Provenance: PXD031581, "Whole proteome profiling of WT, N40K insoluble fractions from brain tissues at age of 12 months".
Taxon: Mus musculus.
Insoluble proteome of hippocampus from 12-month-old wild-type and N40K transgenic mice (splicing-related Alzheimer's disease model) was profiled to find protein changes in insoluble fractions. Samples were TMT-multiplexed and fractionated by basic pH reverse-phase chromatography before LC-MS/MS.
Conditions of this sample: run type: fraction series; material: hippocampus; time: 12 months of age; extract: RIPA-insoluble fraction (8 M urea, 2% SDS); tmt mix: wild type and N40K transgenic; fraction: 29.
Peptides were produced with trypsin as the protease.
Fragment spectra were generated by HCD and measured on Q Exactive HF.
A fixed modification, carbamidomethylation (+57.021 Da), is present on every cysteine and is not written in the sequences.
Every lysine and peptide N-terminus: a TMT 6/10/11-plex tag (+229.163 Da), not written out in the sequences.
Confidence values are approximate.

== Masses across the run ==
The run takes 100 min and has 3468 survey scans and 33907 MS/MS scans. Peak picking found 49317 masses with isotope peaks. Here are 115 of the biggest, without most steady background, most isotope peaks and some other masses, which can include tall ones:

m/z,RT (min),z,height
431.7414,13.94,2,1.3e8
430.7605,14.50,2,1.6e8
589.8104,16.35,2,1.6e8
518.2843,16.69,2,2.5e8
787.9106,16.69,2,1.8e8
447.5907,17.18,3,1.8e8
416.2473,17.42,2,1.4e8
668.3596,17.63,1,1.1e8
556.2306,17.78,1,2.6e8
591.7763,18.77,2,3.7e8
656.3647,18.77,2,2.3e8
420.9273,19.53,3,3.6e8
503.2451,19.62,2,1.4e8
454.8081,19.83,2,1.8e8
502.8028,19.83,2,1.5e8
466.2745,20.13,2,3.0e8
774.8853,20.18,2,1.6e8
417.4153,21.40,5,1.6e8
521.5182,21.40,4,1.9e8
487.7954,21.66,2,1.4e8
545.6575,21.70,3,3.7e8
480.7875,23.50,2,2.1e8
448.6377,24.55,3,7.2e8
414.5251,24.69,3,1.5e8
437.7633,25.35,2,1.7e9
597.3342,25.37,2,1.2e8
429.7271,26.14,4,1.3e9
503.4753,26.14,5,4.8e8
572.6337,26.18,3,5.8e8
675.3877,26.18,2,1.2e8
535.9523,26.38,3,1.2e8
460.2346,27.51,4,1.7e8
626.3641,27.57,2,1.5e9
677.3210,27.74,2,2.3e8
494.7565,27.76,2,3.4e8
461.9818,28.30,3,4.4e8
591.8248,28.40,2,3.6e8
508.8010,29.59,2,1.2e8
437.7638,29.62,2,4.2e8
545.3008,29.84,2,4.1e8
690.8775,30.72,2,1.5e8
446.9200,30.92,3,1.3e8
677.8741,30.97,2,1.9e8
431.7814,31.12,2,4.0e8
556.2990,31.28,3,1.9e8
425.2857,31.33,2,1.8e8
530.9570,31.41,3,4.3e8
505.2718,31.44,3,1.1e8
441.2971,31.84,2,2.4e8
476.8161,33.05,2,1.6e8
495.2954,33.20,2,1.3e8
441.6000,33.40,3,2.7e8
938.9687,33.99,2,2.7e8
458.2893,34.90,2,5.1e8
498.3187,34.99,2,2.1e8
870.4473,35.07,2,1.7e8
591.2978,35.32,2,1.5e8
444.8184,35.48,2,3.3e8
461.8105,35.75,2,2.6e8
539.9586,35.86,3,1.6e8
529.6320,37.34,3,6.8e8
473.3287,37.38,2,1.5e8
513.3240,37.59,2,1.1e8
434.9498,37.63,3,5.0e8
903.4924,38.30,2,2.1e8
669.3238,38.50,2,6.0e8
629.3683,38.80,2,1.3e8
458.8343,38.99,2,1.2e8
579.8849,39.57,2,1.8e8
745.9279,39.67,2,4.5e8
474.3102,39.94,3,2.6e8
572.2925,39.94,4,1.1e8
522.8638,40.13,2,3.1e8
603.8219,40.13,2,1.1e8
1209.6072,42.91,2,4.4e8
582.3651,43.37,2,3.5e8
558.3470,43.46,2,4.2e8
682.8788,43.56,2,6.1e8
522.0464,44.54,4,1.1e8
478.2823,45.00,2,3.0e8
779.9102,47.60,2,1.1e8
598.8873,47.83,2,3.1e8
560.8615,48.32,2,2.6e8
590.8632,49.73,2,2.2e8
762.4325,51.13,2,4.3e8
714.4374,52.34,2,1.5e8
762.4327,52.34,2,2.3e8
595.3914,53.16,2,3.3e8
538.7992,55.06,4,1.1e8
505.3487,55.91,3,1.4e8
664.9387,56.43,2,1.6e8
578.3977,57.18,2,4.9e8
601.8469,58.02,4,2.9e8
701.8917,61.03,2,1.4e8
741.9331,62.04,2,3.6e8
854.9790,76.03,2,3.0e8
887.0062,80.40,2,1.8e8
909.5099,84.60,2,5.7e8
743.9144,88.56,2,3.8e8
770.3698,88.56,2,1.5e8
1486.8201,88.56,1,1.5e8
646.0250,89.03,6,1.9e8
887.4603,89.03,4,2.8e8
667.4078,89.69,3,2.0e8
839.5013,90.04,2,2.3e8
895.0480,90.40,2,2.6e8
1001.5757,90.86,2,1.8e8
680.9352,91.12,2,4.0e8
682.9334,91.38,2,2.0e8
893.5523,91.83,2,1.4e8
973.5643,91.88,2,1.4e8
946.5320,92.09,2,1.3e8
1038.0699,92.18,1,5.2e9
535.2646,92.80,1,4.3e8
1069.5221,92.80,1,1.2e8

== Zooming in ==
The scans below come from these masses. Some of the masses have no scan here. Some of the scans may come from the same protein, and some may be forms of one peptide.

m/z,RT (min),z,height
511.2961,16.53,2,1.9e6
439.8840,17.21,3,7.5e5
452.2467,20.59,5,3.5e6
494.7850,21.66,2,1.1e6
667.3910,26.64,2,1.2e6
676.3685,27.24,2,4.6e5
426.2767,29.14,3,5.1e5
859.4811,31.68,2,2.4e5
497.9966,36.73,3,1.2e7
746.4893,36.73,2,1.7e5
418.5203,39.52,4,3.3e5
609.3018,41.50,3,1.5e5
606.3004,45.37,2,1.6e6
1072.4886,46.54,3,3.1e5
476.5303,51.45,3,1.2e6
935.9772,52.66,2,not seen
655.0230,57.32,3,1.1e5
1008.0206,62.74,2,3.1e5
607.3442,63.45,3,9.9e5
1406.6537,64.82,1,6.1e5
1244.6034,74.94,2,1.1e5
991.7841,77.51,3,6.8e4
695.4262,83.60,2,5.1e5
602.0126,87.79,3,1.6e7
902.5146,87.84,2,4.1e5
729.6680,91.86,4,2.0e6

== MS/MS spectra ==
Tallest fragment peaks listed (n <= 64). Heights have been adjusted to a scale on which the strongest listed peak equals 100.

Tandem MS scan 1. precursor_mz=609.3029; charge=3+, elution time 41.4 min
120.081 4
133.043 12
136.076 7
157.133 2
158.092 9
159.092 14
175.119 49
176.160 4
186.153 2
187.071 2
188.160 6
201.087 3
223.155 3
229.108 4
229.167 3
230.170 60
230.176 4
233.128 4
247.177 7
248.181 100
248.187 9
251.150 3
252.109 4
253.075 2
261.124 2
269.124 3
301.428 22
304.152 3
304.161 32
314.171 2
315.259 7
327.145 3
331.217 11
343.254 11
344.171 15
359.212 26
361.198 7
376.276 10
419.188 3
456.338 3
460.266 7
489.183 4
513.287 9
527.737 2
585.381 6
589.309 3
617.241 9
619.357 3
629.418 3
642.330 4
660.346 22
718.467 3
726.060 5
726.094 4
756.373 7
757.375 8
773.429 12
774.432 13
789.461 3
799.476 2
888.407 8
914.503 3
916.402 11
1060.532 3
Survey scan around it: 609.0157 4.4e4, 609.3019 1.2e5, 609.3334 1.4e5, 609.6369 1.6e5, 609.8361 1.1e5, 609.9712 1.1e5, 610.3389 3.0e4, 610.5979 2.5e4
Matched peaks:
175.119,y1
361.198,y2
460.266,y3
589.309,y4
660.346,y5
773.429,y6
359.212,b1
513.287,b3
642.330,b4
756.373,b6
916.402,b7
158.092,y1-17
344.171,y2-17
331.217,a1
888.407,a7
314.171,internal LAE
133.043,immonium C(cam)
159.092,immonium W
230.170,tag ion
Peptide candidates:
1. EPGEGGCHLAEVWR: 0.99
Source protein: Apoptosis-stimulating of p53 protein 1 (Ppp1r13b, Q62415)

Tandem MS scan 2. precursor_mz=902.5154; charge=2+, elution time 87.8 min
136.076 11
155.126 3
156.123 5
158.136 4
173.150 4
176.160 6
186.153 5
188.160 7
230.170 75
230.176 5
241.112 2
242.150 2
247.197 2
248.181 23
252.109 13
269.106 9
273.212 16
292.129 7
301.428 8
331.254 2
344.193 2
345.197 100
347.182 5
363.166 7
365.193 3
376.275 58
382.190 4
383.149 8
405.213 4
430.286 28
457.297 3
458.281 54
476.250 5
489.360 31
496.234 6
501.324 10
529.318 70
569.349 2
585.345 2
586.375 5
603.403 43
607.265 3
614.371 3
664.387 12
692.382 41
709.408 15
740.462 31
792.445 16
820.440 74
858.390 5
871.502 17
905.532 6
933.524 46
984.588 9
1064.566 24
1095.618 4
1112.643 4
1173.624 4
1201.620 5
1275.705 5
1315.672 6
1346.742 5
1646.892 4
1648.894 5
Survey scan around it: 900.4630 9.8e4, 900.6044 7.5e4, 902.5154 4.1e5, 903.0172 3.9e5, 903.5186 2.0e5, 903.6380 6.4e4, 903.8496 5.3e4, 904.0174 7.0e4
Matched peaks:
376.275,y1
489.360,y2
603.403,y3
740.462,y4
871.502,y5
984.588,y6
1112.643,y7
1275.705,y8
1346.742,y9
345.197,b1
458.281,b2
529.318,b3
692.382,b4
820.440,b5
933.524,b6
1064.566,b7
1201.620,b8
1315.672,b9
586.375,y3-17
1095.618,y7-17
430.286,a2
501.324,a3
664.387,a4
792.445,a5
905.532,a6
1173.624,a8
241.112,internal MH-28
242.150,internal QL
252.109,internal HN
269.106,internal MH
292.129,internal YQ
363.166,internal AYQ
365.193,internal HNI
382.190,internal LMH
383.149,internal MHN
405.213,internal YQL
476.250,internal IAYQ
496.234,internal LMHN
136.076,immonium Y
230.170,tag ion
Peptide candidates:
1. DIAYQLMHNIK: 0.99
Source protein: Alkaline phosphatase, tissue-nonspecific isozyme (Alpl, P09242)

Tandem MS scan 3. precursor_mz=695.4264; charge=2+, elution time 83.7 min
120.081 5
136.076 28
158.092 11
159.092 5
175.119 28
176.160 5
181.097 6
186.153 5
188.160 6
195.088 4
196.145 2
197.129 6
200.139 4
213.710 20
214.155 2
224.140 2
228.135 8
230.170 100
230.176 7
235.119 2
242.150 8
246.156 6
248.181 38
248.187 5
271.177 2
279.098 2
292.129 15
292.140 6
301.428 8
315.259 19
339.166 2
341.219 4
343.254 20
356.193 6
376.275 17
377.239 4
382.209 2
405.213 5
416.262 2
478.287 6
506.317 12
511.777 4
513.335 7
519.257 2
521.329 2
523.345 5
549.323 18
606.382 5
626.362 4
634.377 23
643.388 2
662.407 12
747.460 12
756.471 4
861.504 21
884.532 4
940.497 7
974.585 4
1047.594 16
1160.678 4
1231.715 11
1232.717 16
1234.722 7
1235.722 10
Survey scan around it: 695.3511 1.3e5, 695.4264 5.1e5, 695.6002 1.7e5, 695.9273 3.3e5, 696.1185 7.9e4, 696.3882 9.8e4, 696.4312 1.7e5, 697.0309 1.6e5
Matched peaks:
175.119,y1
416.262,y3
643.388,y5
756.471,y6
884.532,y7
1047.594,y8
343.254,b1
506.317,b2
634.377,b3
747.460,b4
861.504,b5
974.585,b6
158.092,y1-17
271.177,y2-17
626.362,y5-17
315.259,a1
606.382,a3
341.219,internal LNI
356.193,internal QLN
405.213,internal YQL
519.257,internal YQLN
136.076,immonium Y
230.170,tag ion
Peptide candidates:
1. IYQLNIQIR: 0.99
Source protein: DENN domain-containing protein 5A (Dennd5a, Q6PAL8)

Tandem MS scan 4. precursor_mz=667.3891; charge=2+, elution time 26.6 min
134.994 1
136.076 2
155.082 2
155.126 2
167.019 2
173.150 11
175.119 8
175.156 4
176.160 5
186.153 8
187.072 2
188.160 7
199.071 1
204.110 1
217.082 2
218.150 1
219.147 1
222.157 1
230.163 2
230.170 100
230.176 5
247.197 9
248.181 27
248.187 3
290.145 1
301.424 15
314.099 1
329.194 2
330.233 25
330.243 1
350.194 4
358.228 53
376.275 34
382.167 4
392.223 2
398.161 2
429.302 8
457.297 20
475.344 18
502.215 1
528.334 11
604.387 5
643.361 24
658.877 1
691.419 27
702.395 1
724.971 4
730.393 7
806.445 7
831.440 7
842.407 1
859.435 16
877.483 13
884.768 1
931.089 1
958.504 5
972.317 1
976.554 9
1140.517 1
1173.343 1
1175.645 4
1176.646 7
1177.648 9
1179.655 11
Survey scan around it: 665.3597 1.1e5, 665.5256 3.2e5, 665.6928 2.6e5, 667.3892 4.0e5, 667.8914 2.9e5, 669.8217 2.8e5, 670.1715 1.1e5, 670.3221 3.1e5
Matched peaks:
376.275,y1
475.344,y2
604.387,y3
691.419,y4
806.445,y5
877.483,y6
976.554,y7
358.228,b1
457.297,b2
528.334,b3
643.361,b4
730.393,b5
859.435,b6
958.504,b7
842.407,b6-17
330.233,a1
429.302,a2
702.395,a5
831.440,a6
658.877,prec-17^2+
187.072,internal AD
199.071,internal SE-18
217.082,internal SE
230.170,tag ion
Peptide candidates:
1. QVADSEVK: 0.99
Source protein: Rootletin (Crocc, Q8CJ40)

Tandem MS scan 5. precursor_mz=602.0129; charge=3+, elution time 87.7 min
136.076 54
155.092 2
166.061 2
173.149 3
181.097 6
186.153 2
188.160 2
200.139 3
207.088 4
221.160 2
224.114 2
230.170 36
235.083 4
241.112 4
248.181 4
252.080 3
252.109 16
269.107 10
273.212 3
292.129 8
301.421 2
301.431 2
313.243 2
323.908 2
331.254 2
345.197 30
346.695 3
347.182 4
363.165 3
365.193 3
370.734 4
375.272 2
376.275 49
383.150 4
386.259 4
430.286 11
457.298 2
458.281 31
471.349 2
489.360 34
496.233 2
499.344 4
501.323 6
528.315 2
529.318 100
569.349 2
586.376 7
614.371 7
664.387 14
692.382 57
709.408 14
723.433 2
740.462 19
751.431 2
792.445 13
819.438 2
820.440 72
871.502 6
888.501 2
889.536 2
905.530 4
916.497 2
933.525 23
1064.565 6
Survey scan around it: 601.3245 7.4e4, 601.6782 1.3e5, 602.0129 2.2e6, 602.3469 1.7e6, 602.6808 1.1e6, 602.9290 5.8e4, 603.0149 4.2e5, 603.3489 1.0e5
The same neutral mass as scan 2, in a different charge state and at about the same time. Shared peaks include that scan's b4, b5, b6, b7, y1, y2, y4 and y5.
Matched peaks:
376.275,y1
489.360,y2
740.462,y4
370.734,y4^2+
871.502,y5
345.197,b1
458.281,b2
529.318,b3
692.382,b4
820.440,b5
933.525,b6
1064.565,b7
471.349,y2-18
586.376,y3-17
723.433,y4-17
916.497,b6-17
430.286,a2
501.323,a3
664.387,a4
792.445,a5
905.530,a6
224.114,internal HN-28
241.112,internal MH-28
252.109,internal HN
269.107,internal MH
292.129,internal YQ
363.165,internal AYQ
365.193,internal HNI
383.150,internal MHN
496.233,internal LMHN
136.076,immonium Y
230.170,tag ion
Peptide candidates:
1. DIAYQLMHNIK: 0.99
Source protein: Alkaline phosphatase, tissue-nonspecific isozyme (Alpl, P09242)

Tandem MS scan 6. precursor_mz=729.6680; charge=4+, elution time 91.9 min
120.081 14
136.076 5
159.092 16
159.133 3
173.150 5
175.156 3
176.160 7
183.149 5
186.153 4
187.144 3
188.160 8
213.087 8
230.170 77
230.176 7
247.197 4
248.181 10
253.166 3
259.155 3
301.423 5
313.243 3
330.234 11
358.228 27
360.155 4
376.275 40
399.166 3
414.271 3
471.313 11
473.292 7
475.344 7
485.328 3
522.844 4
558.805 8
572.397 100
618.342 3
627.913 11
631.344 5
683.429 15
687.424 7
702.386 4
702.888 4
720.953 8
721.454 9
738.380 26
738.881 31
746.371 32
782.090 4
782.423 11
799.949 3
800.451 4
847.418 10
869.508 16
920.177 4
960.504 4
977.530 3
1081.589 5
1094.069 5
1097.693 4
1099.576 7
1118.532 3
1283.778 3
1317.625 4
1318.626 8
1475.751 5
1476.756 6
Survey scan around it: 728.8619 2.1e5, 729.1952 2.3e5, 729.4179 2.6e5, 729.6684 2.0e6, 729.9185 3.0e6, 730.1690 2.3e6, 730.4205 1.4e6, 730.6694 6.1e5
Matched peaks:
376.275,y1
475.344,y2
572.397,y3
687.424,y4
522.844,y5^2+
627.913,y7^2+
720.953,y8^2+
358.228,b1
471.313,b2
631.344,b3
746.371,b4
847.418,b5
960.504,b6
558.805,b7^2+
1475.751,b10
738.380,b10^2+
782.090,b15^3+
1099.576,b7-17
330.234,a1
213.087,internal PD
360.155,internal FPD
399.166,internal PDW
473.292,internal KD
683.429,internal PIKD
120.081,immonium F
159.092,immonium W
230.170,tag ion
721.454,y8^2+ isotope
738.881,b10^2+ isotope
782.423,b15^3+ isotope
1476.756,b10 isotope
Peptide candidates:
1. QLCDTLRFPDWPIKDPVK: 0.99
Source protein: DnaJ heat shock protein family (Hsp40) member C13 (Dnajc13, D4AFX7)

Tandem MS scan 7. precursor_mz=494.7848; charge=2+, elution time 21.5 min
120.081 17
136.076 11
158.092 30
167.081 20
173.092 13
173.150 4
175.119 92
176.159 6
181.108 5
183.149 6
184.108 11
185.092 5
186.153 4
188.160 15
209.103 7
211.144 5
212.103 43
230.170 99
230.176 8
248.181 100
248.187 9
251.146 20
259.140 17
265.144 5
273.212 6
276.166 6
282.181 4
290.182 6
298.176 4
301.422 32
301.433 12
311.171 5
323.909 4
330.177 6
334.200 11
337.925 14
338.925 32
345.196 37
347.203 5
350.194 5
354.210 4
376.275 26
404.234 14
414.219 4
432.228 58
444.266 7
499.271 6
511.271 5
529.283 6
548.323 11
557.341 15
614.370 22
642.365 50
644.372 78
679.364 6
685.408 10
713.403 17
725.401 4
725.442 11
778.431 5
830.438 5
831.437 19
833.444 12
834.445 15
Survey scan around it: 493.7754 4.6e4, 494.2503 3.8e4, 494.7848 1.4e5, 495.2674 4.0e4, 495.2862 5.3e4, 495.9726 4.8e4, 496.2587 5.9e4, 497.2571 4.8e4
Matched peaks:
175.119,y1
276.166,y2
347.203,y3
557.341,y5
644.372,y6
345.196,b1
432.228,b2
529.283,b3
642.365,b4
713.403,b5
158.092,y1-17
259.140,y2-17
330.177,y3-17
414.219,b2-18
511.271,b3-18
404.234,a2
614.370,a4
685.408,a5
282.181,internal PLA
298.176,internal SPL
230.170,tag ion
Peptide candidates:
1. DSPLATR: 0.99
Source protein: Ubiquitin conjugation factor E4 B (Ube4b, Q9ES00)

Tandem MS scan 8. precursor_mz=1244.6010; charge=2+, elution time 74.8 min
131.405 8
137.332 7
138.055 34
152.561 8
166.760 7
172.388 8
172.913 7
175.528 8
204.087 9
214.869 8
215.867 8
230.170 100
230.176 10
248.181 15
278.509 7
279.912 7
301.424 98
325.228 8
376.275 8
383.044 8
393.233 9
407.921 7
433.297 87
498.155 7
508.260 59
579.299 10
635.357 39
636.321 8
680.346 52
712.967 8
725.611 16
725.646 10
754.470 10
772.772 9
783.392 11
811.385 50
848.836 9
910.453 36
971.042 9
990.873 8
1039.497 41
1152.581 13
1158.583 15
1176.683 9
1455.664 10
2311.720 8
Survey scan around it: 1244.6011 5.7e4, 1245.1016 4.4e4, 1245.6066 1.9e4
Matched peaks:
376.275,y1
433.297,y2
635.357,y4
393.233,b1
508.260,b2
579.299,b3
680.346,b4
811.385,b5
910.453,b6
1039.497,b7
1152.581,b8
1158.583,y9-64
783.392,a5
230.170,tag ion
Peptide candidates:
1. YDATMVEINPM(+15.99)VEDSDGK: 0.99
Source protein: Succinate--CoA ligase [ADP-forming] subunit beta, mitochondrial (Sucla2, Q9Z2I9)

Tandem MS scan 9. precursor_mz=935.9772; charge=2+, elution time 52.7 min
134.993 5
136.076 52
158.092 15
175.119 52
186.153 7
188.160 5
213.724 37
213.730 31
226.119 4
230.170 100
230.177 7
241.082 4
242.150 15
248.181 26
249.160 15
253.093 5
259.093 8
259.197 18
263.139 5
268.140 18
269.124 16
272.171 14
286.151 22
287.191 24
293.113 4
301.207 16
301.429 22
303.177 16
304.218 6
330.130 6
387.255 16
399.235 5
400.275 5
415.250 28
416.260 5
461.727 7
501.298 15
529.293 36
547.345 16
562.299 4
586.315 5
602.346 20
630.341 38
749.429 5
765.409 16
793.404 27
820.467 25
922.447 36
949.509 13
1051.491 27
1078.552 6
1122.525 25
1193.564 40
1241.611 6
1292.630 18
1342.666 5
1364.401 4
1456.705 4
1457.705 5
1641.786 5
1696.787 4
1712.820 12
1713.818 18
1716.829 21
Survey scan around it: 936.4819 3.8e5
Matched peaks:
175.119,y1
303.177,y2
416.260,y3
749.429,y6
820.467,y7
949.509,y8
1078.552,y9
1241.611,y10
1342.666,y11
1456.705,y12
287.191,b1
415.250,b2
529.293,b3
630.341,b4
793.404,b5
922.447,b6
1051.491,b7
1122.525,b8
1193.564,b9
1292.630,b10
158.092,y1-17
286.151,y2-17
399.235,y3-17
562.299,y4-17
259.197,a1
387.255,a2
501.298,a3
602.346,a4
765.409,a5
241.082,internal EE-18
242.150,internal IQ
259.093,internal EE
263.139,internal VY
293.113,internal YE
330.130,internal EEA
136.076,immonium Y
230.170,tag ion
1457.705,y12 isotope
Peptide candidates:
1. GQNTYEEAAVYIQR: 0.99
Source protein: Guanine nucleotide-binding protein G(z) subunit alpha (Gnaz, O70443)

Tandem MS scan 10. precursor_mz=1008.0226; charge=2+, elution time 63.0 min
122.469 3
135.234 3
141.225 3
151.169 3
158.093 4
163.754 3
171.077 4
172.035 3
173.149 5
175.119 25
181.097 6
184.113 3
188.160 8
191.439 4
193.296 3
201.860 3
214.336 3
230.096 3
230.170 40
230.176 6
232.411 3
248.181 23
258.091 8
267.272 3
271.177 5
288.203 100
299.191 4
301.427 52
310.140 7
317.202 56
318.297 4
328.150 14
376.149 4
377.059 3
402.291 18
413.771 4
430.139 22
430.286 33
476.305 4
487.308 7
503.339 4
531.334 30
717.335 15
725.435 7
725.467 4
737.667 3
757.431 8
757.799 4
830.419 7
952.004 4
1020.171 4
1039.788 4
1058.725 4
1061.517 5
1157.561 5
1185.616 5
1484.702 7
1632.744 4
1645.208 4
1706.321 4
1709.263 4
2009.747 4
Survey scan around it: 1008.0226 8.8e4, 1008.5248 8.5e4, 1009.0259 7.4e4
Matched peaks:
175.119,y1
288.203,y2
717.335,y6
830.419,y7
1157.561,y10
1484.702,y13
317.202,b1
430.286,b2
531.334,b3
757.431,b5
1185.616,b9
158.093,y1-17
271.177,y2-17
402.291,a2
503.339,a3
230.096,internal PC-28
258.091,internal PC
310.140,internal TPE-18
328.150,internal TPE
430.139,internal PCGD
230.170,tag ion
Peptide candidates:
1. SITPETPTEIPCGDIR: 0.99
Source protein: Sodium-dependent serotonin transporter (Slc6a4, Q60857)

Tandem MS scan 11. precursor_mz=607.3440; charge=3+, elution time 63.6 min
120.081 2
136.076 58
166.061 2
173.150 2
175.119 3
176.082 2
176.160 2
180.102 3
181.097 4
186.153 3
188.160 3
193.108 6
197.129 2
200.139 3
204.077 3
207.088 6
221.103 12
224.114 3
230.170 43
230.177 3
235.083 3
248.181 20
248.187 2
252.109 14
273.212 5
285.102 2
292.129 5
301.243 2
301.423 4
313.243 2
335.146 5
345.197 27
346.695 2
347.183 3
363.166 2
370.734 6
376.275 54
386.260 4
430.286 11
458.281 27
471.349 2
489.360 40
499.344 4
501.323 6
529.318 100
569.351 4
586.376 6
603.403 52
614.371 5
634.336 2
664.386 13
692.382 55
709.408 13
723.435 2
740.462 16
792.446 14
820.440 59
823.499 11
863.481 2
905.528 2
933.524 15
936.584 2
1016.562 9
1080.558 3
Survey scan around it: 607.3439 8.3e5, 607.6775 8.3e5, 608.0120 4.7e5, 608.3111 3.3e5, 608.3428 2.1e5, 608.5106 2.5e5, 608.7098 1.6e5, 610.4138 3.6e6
Compared with scan 5, this peptide measures about 15.99 Da heavier. Shared peaks include scan 5's b3, b4, b5, b6, y1, y2, y4 and y4^2+. Shifted by that mass: scan 5's b7 to 1080.558.
Matched peaks:
376.275,y1
489.360,y2
603.403,y3
740.462,y4
370.734,y4^2+
345.197,b1
458.281,b2
529.318,b3
692.382,b4
820.440,b5
933.524,b6
1080.558,b7
471.349,y2-18
586.376,y3-17
723.435,y4-17
823.499,y5-64
936.584,y6-64
1016.562,b7-64
430.286,a2
501.323,a3
664.386,a4
792.446,a5
905.528,a6
224.114,internal HN-28
252.109,internal HN
285.102,internal M(+15.99)H
292.129,internal YQ
363.166,internal AYQ
136.076,immonium Y
230.170,tag ion
Peptide candidates:
1. DIAYQLM(+15.99)HNIK: 0.99
Source protein: Alkaline phosphatase, tissue-nonspecific isozyme (Alpl, P09242)

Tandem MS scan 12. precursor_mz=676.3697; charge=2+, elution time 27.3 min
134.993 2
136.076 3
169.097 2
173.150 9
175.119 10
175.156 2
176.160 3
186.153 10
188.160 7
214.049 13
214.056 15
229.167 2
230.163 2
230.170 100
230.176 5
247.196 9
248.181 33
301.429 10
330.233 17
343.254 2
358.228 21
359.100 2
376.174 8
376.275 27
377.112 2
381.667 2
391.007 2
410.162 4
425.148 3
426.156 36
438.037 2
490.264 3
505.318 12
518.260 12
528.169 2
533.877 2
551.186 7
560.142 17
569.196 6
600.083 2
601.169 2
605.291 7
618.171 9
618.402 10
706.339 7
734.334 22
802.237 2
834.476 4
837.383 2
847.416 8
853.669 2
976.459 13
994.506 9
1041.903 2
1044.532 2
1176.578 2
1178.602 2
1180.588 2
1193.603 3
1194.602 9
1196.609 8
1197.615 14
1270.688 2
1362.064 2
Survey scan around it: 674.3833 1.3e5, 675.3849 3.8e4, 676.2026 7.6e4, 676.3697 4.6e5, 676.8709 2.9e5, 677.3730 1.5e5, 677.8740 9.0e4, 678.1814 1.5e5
Matched peaks:
376.275,y1
505.318,y2
618.402,y3
834.476,y5
994.506,y6
358.228,b1
518.260,b2
605.291,b3
734.334,b4
847.416,b5
976.459,b6
330.233,a1
490.264,a2
706.339,a4
359.100,internal CSE-18
377.112,internal CSE
230.170,tag ion
Peptide candidates:
1. QCSELEK: 0.99
Source protein: Rootletin (Crocc, Q8CJ40)

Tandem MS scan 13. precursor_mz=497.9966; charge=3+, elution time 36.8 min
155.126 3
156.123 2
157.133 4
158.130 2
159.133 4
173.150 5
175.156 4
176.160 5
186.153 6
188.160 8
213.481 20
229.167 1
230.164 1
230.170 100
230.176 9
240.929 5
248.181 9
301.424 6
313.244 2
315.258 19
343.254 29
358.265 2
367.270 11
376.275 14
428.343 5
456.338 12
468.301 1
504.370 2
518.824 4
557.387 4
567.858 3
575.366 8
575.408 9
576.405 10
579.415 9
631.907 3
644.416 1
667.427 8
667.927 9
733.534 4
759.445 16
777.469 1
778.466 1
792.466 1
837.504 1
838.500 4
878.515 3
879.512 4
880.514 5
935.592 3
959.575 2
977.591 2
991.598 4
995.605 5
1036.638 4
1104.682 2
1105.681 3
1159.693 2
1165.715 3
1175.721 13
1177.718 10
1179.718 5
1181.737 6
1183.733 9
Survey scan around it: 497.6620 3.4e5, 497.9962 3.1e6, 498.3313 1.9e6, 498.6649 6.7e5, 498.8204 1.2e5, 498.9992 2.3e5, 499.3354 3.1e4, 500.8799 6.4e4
Matched peaks:
376.275,y1
733.534,y2
367.270,y2^2+
935.592,y4
468.301,y4^2+
1036.638,y5
518.824,y5^2+
575.366,y6^2+
343.254,b1
456.338,b2
557.387,b3
644.416,b4
759.445,b5
358.265,y1-18
315.258,a1
428.343,a2
230.170,tag ion
Peptide candidates:
1. LITSDKK: 0.99
Source protein: Succinate--CoA ligase [ADP-forming] subunit beta, mitochondrial (Sucla2, Q9Z2I9)

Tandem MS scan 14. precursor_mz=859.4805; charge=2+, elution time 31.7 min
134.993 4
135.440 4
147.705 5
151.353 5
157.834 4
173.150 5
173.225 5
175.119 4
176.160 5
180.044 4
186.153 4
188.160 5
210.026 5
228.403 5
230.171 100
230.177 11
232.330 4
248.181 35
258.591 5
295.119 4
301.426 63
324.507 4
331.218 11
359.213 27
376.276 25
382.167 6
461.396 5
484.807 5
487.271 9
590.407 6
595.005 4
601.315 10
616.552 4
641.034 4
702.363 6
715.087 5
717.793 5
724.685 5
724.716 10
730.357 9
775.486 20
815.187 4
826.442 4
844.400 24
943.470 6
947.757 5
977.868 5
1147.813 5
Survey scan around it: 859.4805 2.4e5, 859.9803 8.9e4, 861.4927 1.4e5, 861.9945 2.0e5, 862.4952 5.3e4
Matched peaks:
376.276,y1
590.407,y3
775.486,y5
359.213,b1
487.271,b2
601.315,b3
730.357,b4
844.400,b5
943.470,b6
331.218,a1
702.363,a4
230.171,tag ion
Peptide candidates:
1. EQNENVGQTLK: 0.99
Source protein: HAUS augmin-like complex subunit 5 (Haus5, Q9D786)

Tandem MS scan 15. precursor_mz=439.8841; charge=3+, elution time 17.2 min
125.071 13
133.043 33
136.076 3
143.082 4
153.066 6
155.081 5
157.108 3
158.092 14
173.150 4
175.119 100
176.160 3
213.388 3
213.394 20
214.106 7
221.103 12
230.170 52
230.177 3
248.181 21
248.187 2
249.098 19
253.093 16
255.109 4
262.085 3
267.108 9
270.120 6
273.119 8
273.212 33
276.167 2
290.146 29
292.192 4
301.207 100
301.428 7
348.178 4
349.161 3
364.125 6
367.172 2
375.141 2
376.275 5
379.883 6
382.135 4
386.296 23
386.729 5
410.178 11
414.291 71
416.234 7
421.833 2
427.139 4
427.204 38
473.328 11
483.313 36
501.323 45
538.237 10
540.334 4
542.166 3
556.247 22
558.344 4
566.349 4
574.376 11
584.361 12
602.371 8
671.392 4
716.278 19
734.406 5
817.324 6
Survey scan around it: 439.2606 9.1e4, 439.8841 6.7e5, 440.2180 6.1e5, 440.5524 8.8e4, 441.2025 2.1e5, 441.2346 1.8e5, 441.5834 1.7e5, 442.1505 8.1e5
Matched peaks:
175.119,y1
290.146,y2
427.204,y3
214.106,y3^2+
556.247,y4
716.278,y5
817.324,y6
301.207,b1
414.291,b2
501.323,b3
602.371,b4
157.108,y1-18
158.092,y1-17
273.119,y2-17
410.178,y3-17
538.237,y4-18
483.313,b3-18
584.361,b4-18
273.212,a1
386.296,a2
473.328,a3
574.376,a4
249.098,internal EH-18
253.093,internal HD
262.085,internal TC
267.108,internal EH
364.125,internal EHD-18
382.135,internal EHD
427.139,internal CEH
542.166,internal CEHD
133.043,immonium C(cam)
230.170,tag ion
Peptide candidates:
1. ALSTCEHDR: 0.99
Source protein: Rootletin (Crocc, Q8CJ40)

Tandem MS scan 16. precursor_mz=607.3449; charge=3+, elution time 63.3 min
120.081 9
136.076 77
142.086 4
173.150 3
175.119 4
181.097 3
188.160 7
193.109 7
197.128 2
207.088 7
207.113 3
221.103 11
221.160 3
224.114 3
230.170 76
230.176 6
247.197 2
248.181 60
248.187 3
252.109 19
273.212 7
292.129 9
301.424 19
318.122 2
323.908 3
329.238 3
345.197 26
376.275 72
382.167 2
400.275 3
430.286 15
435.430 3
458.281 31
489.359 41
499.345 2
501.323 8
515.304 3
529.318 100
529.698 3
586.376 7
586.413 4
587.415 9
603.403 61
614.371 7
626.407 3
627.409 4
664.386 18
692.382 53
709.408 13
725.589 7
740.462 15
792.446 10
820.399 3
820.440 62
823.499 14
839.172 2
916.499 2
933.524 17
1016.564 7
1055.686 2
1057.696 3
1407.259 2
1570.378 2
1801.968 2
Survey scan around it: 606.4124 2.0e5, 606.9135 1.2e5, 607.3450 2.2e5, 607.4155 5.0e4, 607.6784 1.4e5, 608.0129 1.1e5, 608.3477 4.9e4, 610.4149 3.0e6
The same precursor as scan 11 and at about the same time. Recurring here: scan 11's b3, b4, b5, b6, y1, y2, y3 and y4.
Matched peaks:
376.275,y1
489.359,y2
603.403,y3
740.462,y4
345.197,b1
458.281,b2
529.318,b3
692.382,b4
820.440,b5
933.524,b6
586.376,y3-17
823.499,y5-64
916.499,b6-17
1016.564,b7-64
430.286,a2
501.323,a3
664.386,a4
792.446,a5
224.114,internal HN-28
252.109,internal HN
292.129,internal YQ
136.076,immonium Y
230.170,tag ion
Peptide candidates:
1. DIAYQLM(+15.99)HNIK: 0.99
Source protein: Alkaline phosphatase, tissue-nonspecific isozyme (Alpl, P09242)

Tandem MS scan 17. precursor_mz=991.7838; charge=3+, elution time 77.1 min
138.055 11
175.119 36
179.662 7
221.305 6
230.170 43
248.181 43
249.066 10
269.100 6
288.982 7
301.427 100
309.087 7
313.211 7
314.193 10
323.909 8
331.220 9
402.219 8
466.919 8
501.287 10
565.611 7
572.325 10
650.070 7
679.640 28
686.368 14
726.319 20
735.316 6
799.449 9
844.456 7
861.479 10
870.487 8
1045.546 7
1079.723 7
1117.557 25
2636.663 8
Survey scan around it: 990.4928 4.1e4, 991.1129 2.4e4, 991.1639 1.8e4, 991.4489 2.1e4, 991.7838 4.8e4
Matched peaks:
175.119,y1
331.220,y2
735.316,y5
402.219,b2
501.287,b3
572.325,b4
686.368,b6
799.449,b7
870.487,b8
313.211,y2-18
314.193,y2-17
230.170,tag ion
Peptide candidates:
1. GDVAGGLAM(+15.99)DIDNCSVMAVDCEDRR selected as M+2: 0.55
2. GDVAGGLAMDIDNCSVM(+15.99)AVDCEDRR selected as M+2: 0.35
Positional isomers that this scan does not fully resolve.
Source protein: DCC-interacting protein 13-alpha (Appl1, Q8K3H0)

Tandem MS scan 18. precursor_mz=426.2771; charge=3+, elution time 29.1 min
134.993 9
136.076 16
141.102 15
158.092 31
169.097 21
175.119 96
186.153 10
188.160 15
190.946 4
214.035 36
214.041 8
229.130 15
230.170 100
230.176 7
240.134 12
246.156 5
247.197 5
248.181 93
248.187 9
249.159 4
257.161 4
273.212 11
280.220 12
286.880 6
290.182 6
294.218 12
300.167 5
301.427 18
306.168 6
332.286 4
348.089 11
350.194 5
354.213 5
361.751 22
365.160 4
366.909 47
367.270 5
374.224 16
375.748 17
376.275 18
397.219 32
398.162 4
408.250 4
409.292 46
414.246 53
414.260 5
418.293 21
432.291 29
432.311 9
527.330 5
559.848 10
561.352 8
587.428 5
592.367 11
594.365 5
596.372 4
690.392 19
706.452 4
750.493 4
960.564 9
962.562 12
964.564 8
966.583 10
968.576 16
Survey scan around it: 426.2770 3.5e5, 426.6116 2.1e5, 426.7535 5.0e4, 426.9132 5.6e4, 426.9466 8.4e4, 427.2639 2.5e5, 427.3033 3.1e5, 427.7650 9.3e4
Matched peaks:
175.119,y1
246.156,y2
414.246,y4
527.330,y5
690.392,y6
587.428,b1
294.218,b1^2+
750.493,b2
375.748,b2^2+
432.291,b3^2+
158.092,y1-17
229.130,y2-17
300.167,y3-17
397.219,y4-17
240.134,internal PAA
136.076,immonium Y
230.170,tag ion
Peptide candidates:
1. KYIPAAR: 0.95
Source protein: Centromere/kinetochore protein zw10 homolog (Zw10, O54692)

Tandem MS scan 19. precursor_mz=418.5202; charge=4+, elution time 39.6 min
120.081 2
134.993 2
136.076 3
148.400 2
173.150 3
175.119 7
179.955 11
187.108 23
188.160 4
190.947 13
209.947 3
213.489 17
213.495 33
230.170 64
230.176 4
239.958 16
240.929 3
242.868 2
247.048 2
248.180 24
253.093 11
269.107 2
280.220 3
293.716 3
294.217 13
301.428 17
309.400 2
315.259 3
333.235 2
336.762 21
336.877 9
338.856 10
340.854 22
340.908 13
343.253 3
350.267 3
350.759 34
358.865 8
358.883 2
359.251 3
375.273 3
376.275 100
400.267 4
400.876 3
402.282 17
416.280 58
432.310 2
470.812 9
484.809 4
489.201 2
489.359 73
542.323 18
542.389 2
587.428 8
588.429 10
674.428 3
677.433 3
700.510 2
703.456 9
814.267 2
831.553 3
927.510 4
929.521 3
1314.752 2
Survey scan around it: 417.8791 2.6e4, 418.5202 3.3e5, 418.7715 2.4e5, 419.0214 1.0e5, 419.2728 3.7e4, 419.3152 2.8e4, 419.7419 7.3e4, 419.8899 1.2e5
Matched peaks:
376.275,y1
489.359,y2
588.429,y3
703.456,y4
587.428,b1
294.217,b1^2+
700.510,b2
350.759,b2^2+
831.553,b3
416.280,b3^2+
484.809,b4^2+
542.323,b5^2+
359.251,y1-17
253.093,internal HD
269.107,internal MH
230.170,tag ion
Peptide candidates:
1. KIMHDVIK: 0.99
Source protein: Syntaxin-binding protein 1 (Stxbp1, O08599)

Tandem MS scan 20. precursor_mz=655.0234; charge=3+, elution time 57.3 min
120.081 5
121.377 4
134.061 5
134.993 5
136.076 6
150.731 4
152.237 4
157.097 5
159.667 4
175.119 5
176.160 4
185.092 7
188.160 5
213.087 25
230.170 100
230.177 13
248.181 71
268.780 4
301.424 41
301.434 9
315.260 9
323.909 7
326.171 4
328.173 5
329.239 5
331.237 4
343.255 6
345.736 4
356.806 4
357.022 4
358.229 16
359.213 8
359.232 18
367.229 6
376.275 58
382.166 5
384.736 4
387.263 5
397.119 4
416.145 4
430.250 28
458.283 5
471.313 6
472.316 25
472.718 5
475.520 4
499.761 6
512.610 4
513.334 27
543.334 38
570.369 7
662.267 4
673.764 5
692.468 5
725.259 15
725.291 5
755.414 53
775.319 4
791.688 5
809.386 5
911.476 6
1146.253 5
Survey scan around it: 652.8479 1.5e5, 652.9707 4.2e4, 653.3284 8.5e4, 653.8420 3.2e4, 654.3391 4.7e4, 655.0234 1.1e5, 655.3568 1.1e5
Matched peaks:
376.275,y1
513.334,y2
911.476,y6
499.761,y7^2+
359.213,b1
430.250,b2
543.334,b3
755.414,b5
326.171,internal LPD
230.170,tag ion
Peptide candidates:
1. EALPDLPSPDADHK: 0.99
Source protein: Centromere/kinetochore protein zw10 homolog (Zw10, O54692)

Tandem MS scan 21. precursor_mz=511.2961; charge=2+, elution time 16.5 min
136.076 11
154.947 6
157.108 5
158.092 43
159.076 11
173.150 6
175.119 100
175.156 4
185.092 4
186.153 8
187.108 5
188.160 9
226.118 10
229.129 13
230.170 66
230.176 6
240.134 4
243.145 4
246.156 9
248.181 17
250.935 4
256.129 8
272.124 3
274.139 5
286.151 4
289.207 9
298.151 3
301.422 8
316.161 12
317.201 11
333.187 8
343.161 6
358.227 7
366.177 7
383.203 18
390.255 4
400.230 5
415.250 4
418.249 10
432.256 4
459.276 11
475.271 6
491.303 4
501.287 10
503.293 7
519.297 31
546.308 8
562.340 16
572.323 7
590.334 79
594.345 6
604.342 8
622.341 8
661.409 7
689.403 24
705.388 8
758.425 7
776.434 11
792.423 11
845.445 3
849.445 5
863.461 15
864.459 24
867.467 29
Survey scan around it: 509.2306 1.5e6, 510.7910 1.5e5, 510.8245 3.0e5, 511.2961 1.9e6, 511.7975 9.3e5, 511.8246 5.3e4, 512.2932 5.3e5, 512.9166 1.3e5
Matched peaks:
175.119,y1
246.156,y2
333.187,y3
432.256,y4
503.293,y5
604.342,y6
705.388,y7
317.201,b1
418.249,b2
519.297,b3
590.334,b4
689.403,b5
776.434,b6
157.108,y1-18
158.092,y1-17
229.129,y2-17
316.161,y3-17
243.145,y5-18^2+
501.287,b3-18
572.323,b4-18
758.425,b6-18
289.207,a1
390.255,a2
491.303,a3
562.340,a4
661.409,a5
159.076,internal SA
187.108,internal VS
256.129,internal TTA-18
274.139,internal TTA
230.170,tag ion
Peptide candidates:
1. STTAVSAR: 0.99
Source protein: Syntaxin-binding protein 1 (Stxbp1, O08599)

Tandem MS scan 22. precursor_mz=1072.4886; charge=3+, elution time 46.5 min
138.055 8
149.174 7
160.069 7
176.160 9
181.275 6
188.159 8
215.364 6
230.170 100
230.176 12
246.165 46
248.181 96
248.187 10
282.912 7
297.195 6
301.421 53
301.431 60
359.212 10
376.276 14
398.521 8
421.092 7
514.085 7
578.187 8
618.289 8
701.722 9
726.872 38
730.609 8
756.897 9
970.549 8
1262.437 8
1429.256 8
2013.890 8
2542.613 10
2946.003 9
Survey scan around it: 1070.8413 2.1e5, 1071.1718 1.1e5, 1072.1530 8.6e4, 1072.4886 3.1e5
Matched peaks: no assignments
Peptide candidates: no confident match

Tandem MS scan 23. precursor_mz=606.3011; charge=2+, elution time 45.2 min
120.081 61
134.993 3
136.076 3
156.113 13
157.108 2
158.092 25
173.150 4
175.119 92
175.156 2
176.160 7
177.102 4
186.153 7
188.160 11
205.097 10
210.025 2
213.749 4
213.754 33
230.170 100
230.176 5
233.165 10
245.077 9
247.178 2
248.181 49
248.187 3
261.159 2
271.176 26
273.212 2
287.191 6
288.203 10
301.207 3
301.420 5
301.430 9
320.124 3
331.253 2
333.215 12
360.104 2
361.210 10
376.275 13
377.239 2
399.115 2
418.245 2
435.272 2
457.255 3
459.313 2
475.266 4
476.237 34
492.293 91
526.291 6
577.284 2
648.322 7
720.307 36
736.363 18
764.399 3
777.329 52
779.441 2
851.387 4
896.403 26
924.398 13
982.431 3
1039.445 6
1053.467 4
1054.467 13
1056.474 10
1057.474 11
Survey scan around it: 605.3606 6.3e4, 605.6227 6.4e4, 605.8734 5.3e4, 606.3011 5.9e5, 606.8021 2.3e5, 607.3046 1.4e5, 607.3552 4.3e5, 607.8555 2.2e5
Matched peaks:
175.119,y1
288.203,y2
435.272,y3
492.293,y4
736.363,y6
851.387,y7
361.210,b1
476.237,b2
720.307,b4
777.329,b5
924.398,b6
157.108,y1-18
158.092,y1-17
271.176,y2-17
418.245,y3-17
475.266,y4-17
333.215,a1
577.284,a3
896.403,a6
177.102,internal GF-28
205.097,internal GF
233.165,internal FL-28
245.077,internal DE
261.159,internal FL
320.124,internal DGF
360.104,internal DED
120.081,immonium F
230.170,tag ion
Peptide candidates:
1. MDEDGFLR: 0.99
Source protein: Teneurin-4 (Tenm4, Q3UHK6) (or a close relative)

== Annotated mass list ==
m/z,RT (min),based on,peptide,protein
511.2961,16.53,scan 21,STTAVSAR,Stxbp1
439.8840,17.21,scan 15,ALSTCEHDR,Crocc
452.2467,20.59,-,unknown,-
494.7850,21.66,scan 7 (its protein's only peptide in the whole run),DSPLATR,Ube4b (rests on one peptide)
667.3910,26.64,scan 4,QVADSEVK,Crocc
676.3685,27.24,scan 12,QCSELEK,Crocc
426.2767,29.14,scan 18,KYIPAAR,Zw10
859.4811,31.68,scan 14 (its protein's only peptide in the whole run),EQNENVGQTLK,Haus5 (rests on one peptide)
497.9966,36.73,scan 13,LITSDKK,Sucla2
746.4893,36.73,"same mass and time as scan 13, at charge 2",LITSDKK,Sucla2
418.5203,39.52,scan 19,KIMHDVIK,Stxbp1
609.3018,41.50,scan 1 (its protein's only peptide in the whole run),EPGEGGCHLAEVWR,Ppp1r13b (rests on one peptide)
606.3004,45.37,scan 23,MDEDGFLR,Tenm4 (or a close relative)
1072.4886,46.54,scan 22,unknown,-
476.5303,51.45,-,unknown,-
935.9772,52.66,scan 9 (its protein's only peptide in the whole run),GQNTYEEAAVYIQR,Gnaz (rests on one peptide)
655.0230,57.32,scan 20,EALPDLPSPDADHK,Zw10
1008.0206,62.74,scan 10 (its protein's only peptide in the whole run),SITPETPTEIPCGDIR,Slc6a4 (rests on one peptide)
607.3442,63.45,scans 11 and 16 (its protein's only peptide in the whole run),DIAYQLM(+15.99)HNIK,Alpl (rests on one peptide)
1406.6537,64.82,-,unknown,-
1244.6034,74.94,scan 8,YDATMVEINPM(+15.99)VEDSDGK,Sucla2
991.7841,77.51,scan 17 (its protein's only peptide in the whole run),GDVAGGLAM(+15.99)DIDNCSVMAVDCEDRR selected as M+2 (site uncertain),Appl1 (rests on one peptide)
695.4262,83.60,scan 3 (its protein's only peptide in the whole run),IYQLNIQIR,Dennd5a (rests on one peptide)
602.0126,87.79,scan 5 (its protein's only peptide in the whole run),DIAYQLMHNIK,Alpl (rests on one peptide)
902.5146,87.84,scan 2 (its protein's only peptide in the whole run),DIAYQLMHNIK,Alpl (rests on one peptide)
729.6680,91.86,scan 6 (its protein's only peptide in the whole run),QLCDTLRFPDWPIKDPVK,Dnajc13 (rests on one peptide)

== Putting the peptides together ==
- Scans 4, 12 and 15: 3 peptides of Rootletin (Crocc, Q8CJ40). These scans cover residues 188-194, 1685-1692 and 1748-1756 of its 2009 residues.
- Scans 8 and 13: 2 peptides of Succinate--CoA ligase [ADP-forming] subunit beta, mitochondrial (Sucla2, Q9Z2I9). These scans cover residues 250-267 and 363-369 of its 463 residues.
- Scans 18 and 20: 2 peptides of Centromere/kinetochore protein zw10 homolog (Zw10, O54692). These scans cover residues 130-136 and 431-444 of its 779 residues.
- Scans 19 and 21: 2 peptides of Syntaxin-binding protein 1 (Stxbp1, O08599). These scans cover residues 13-20 and 511-518 of its 594 residues.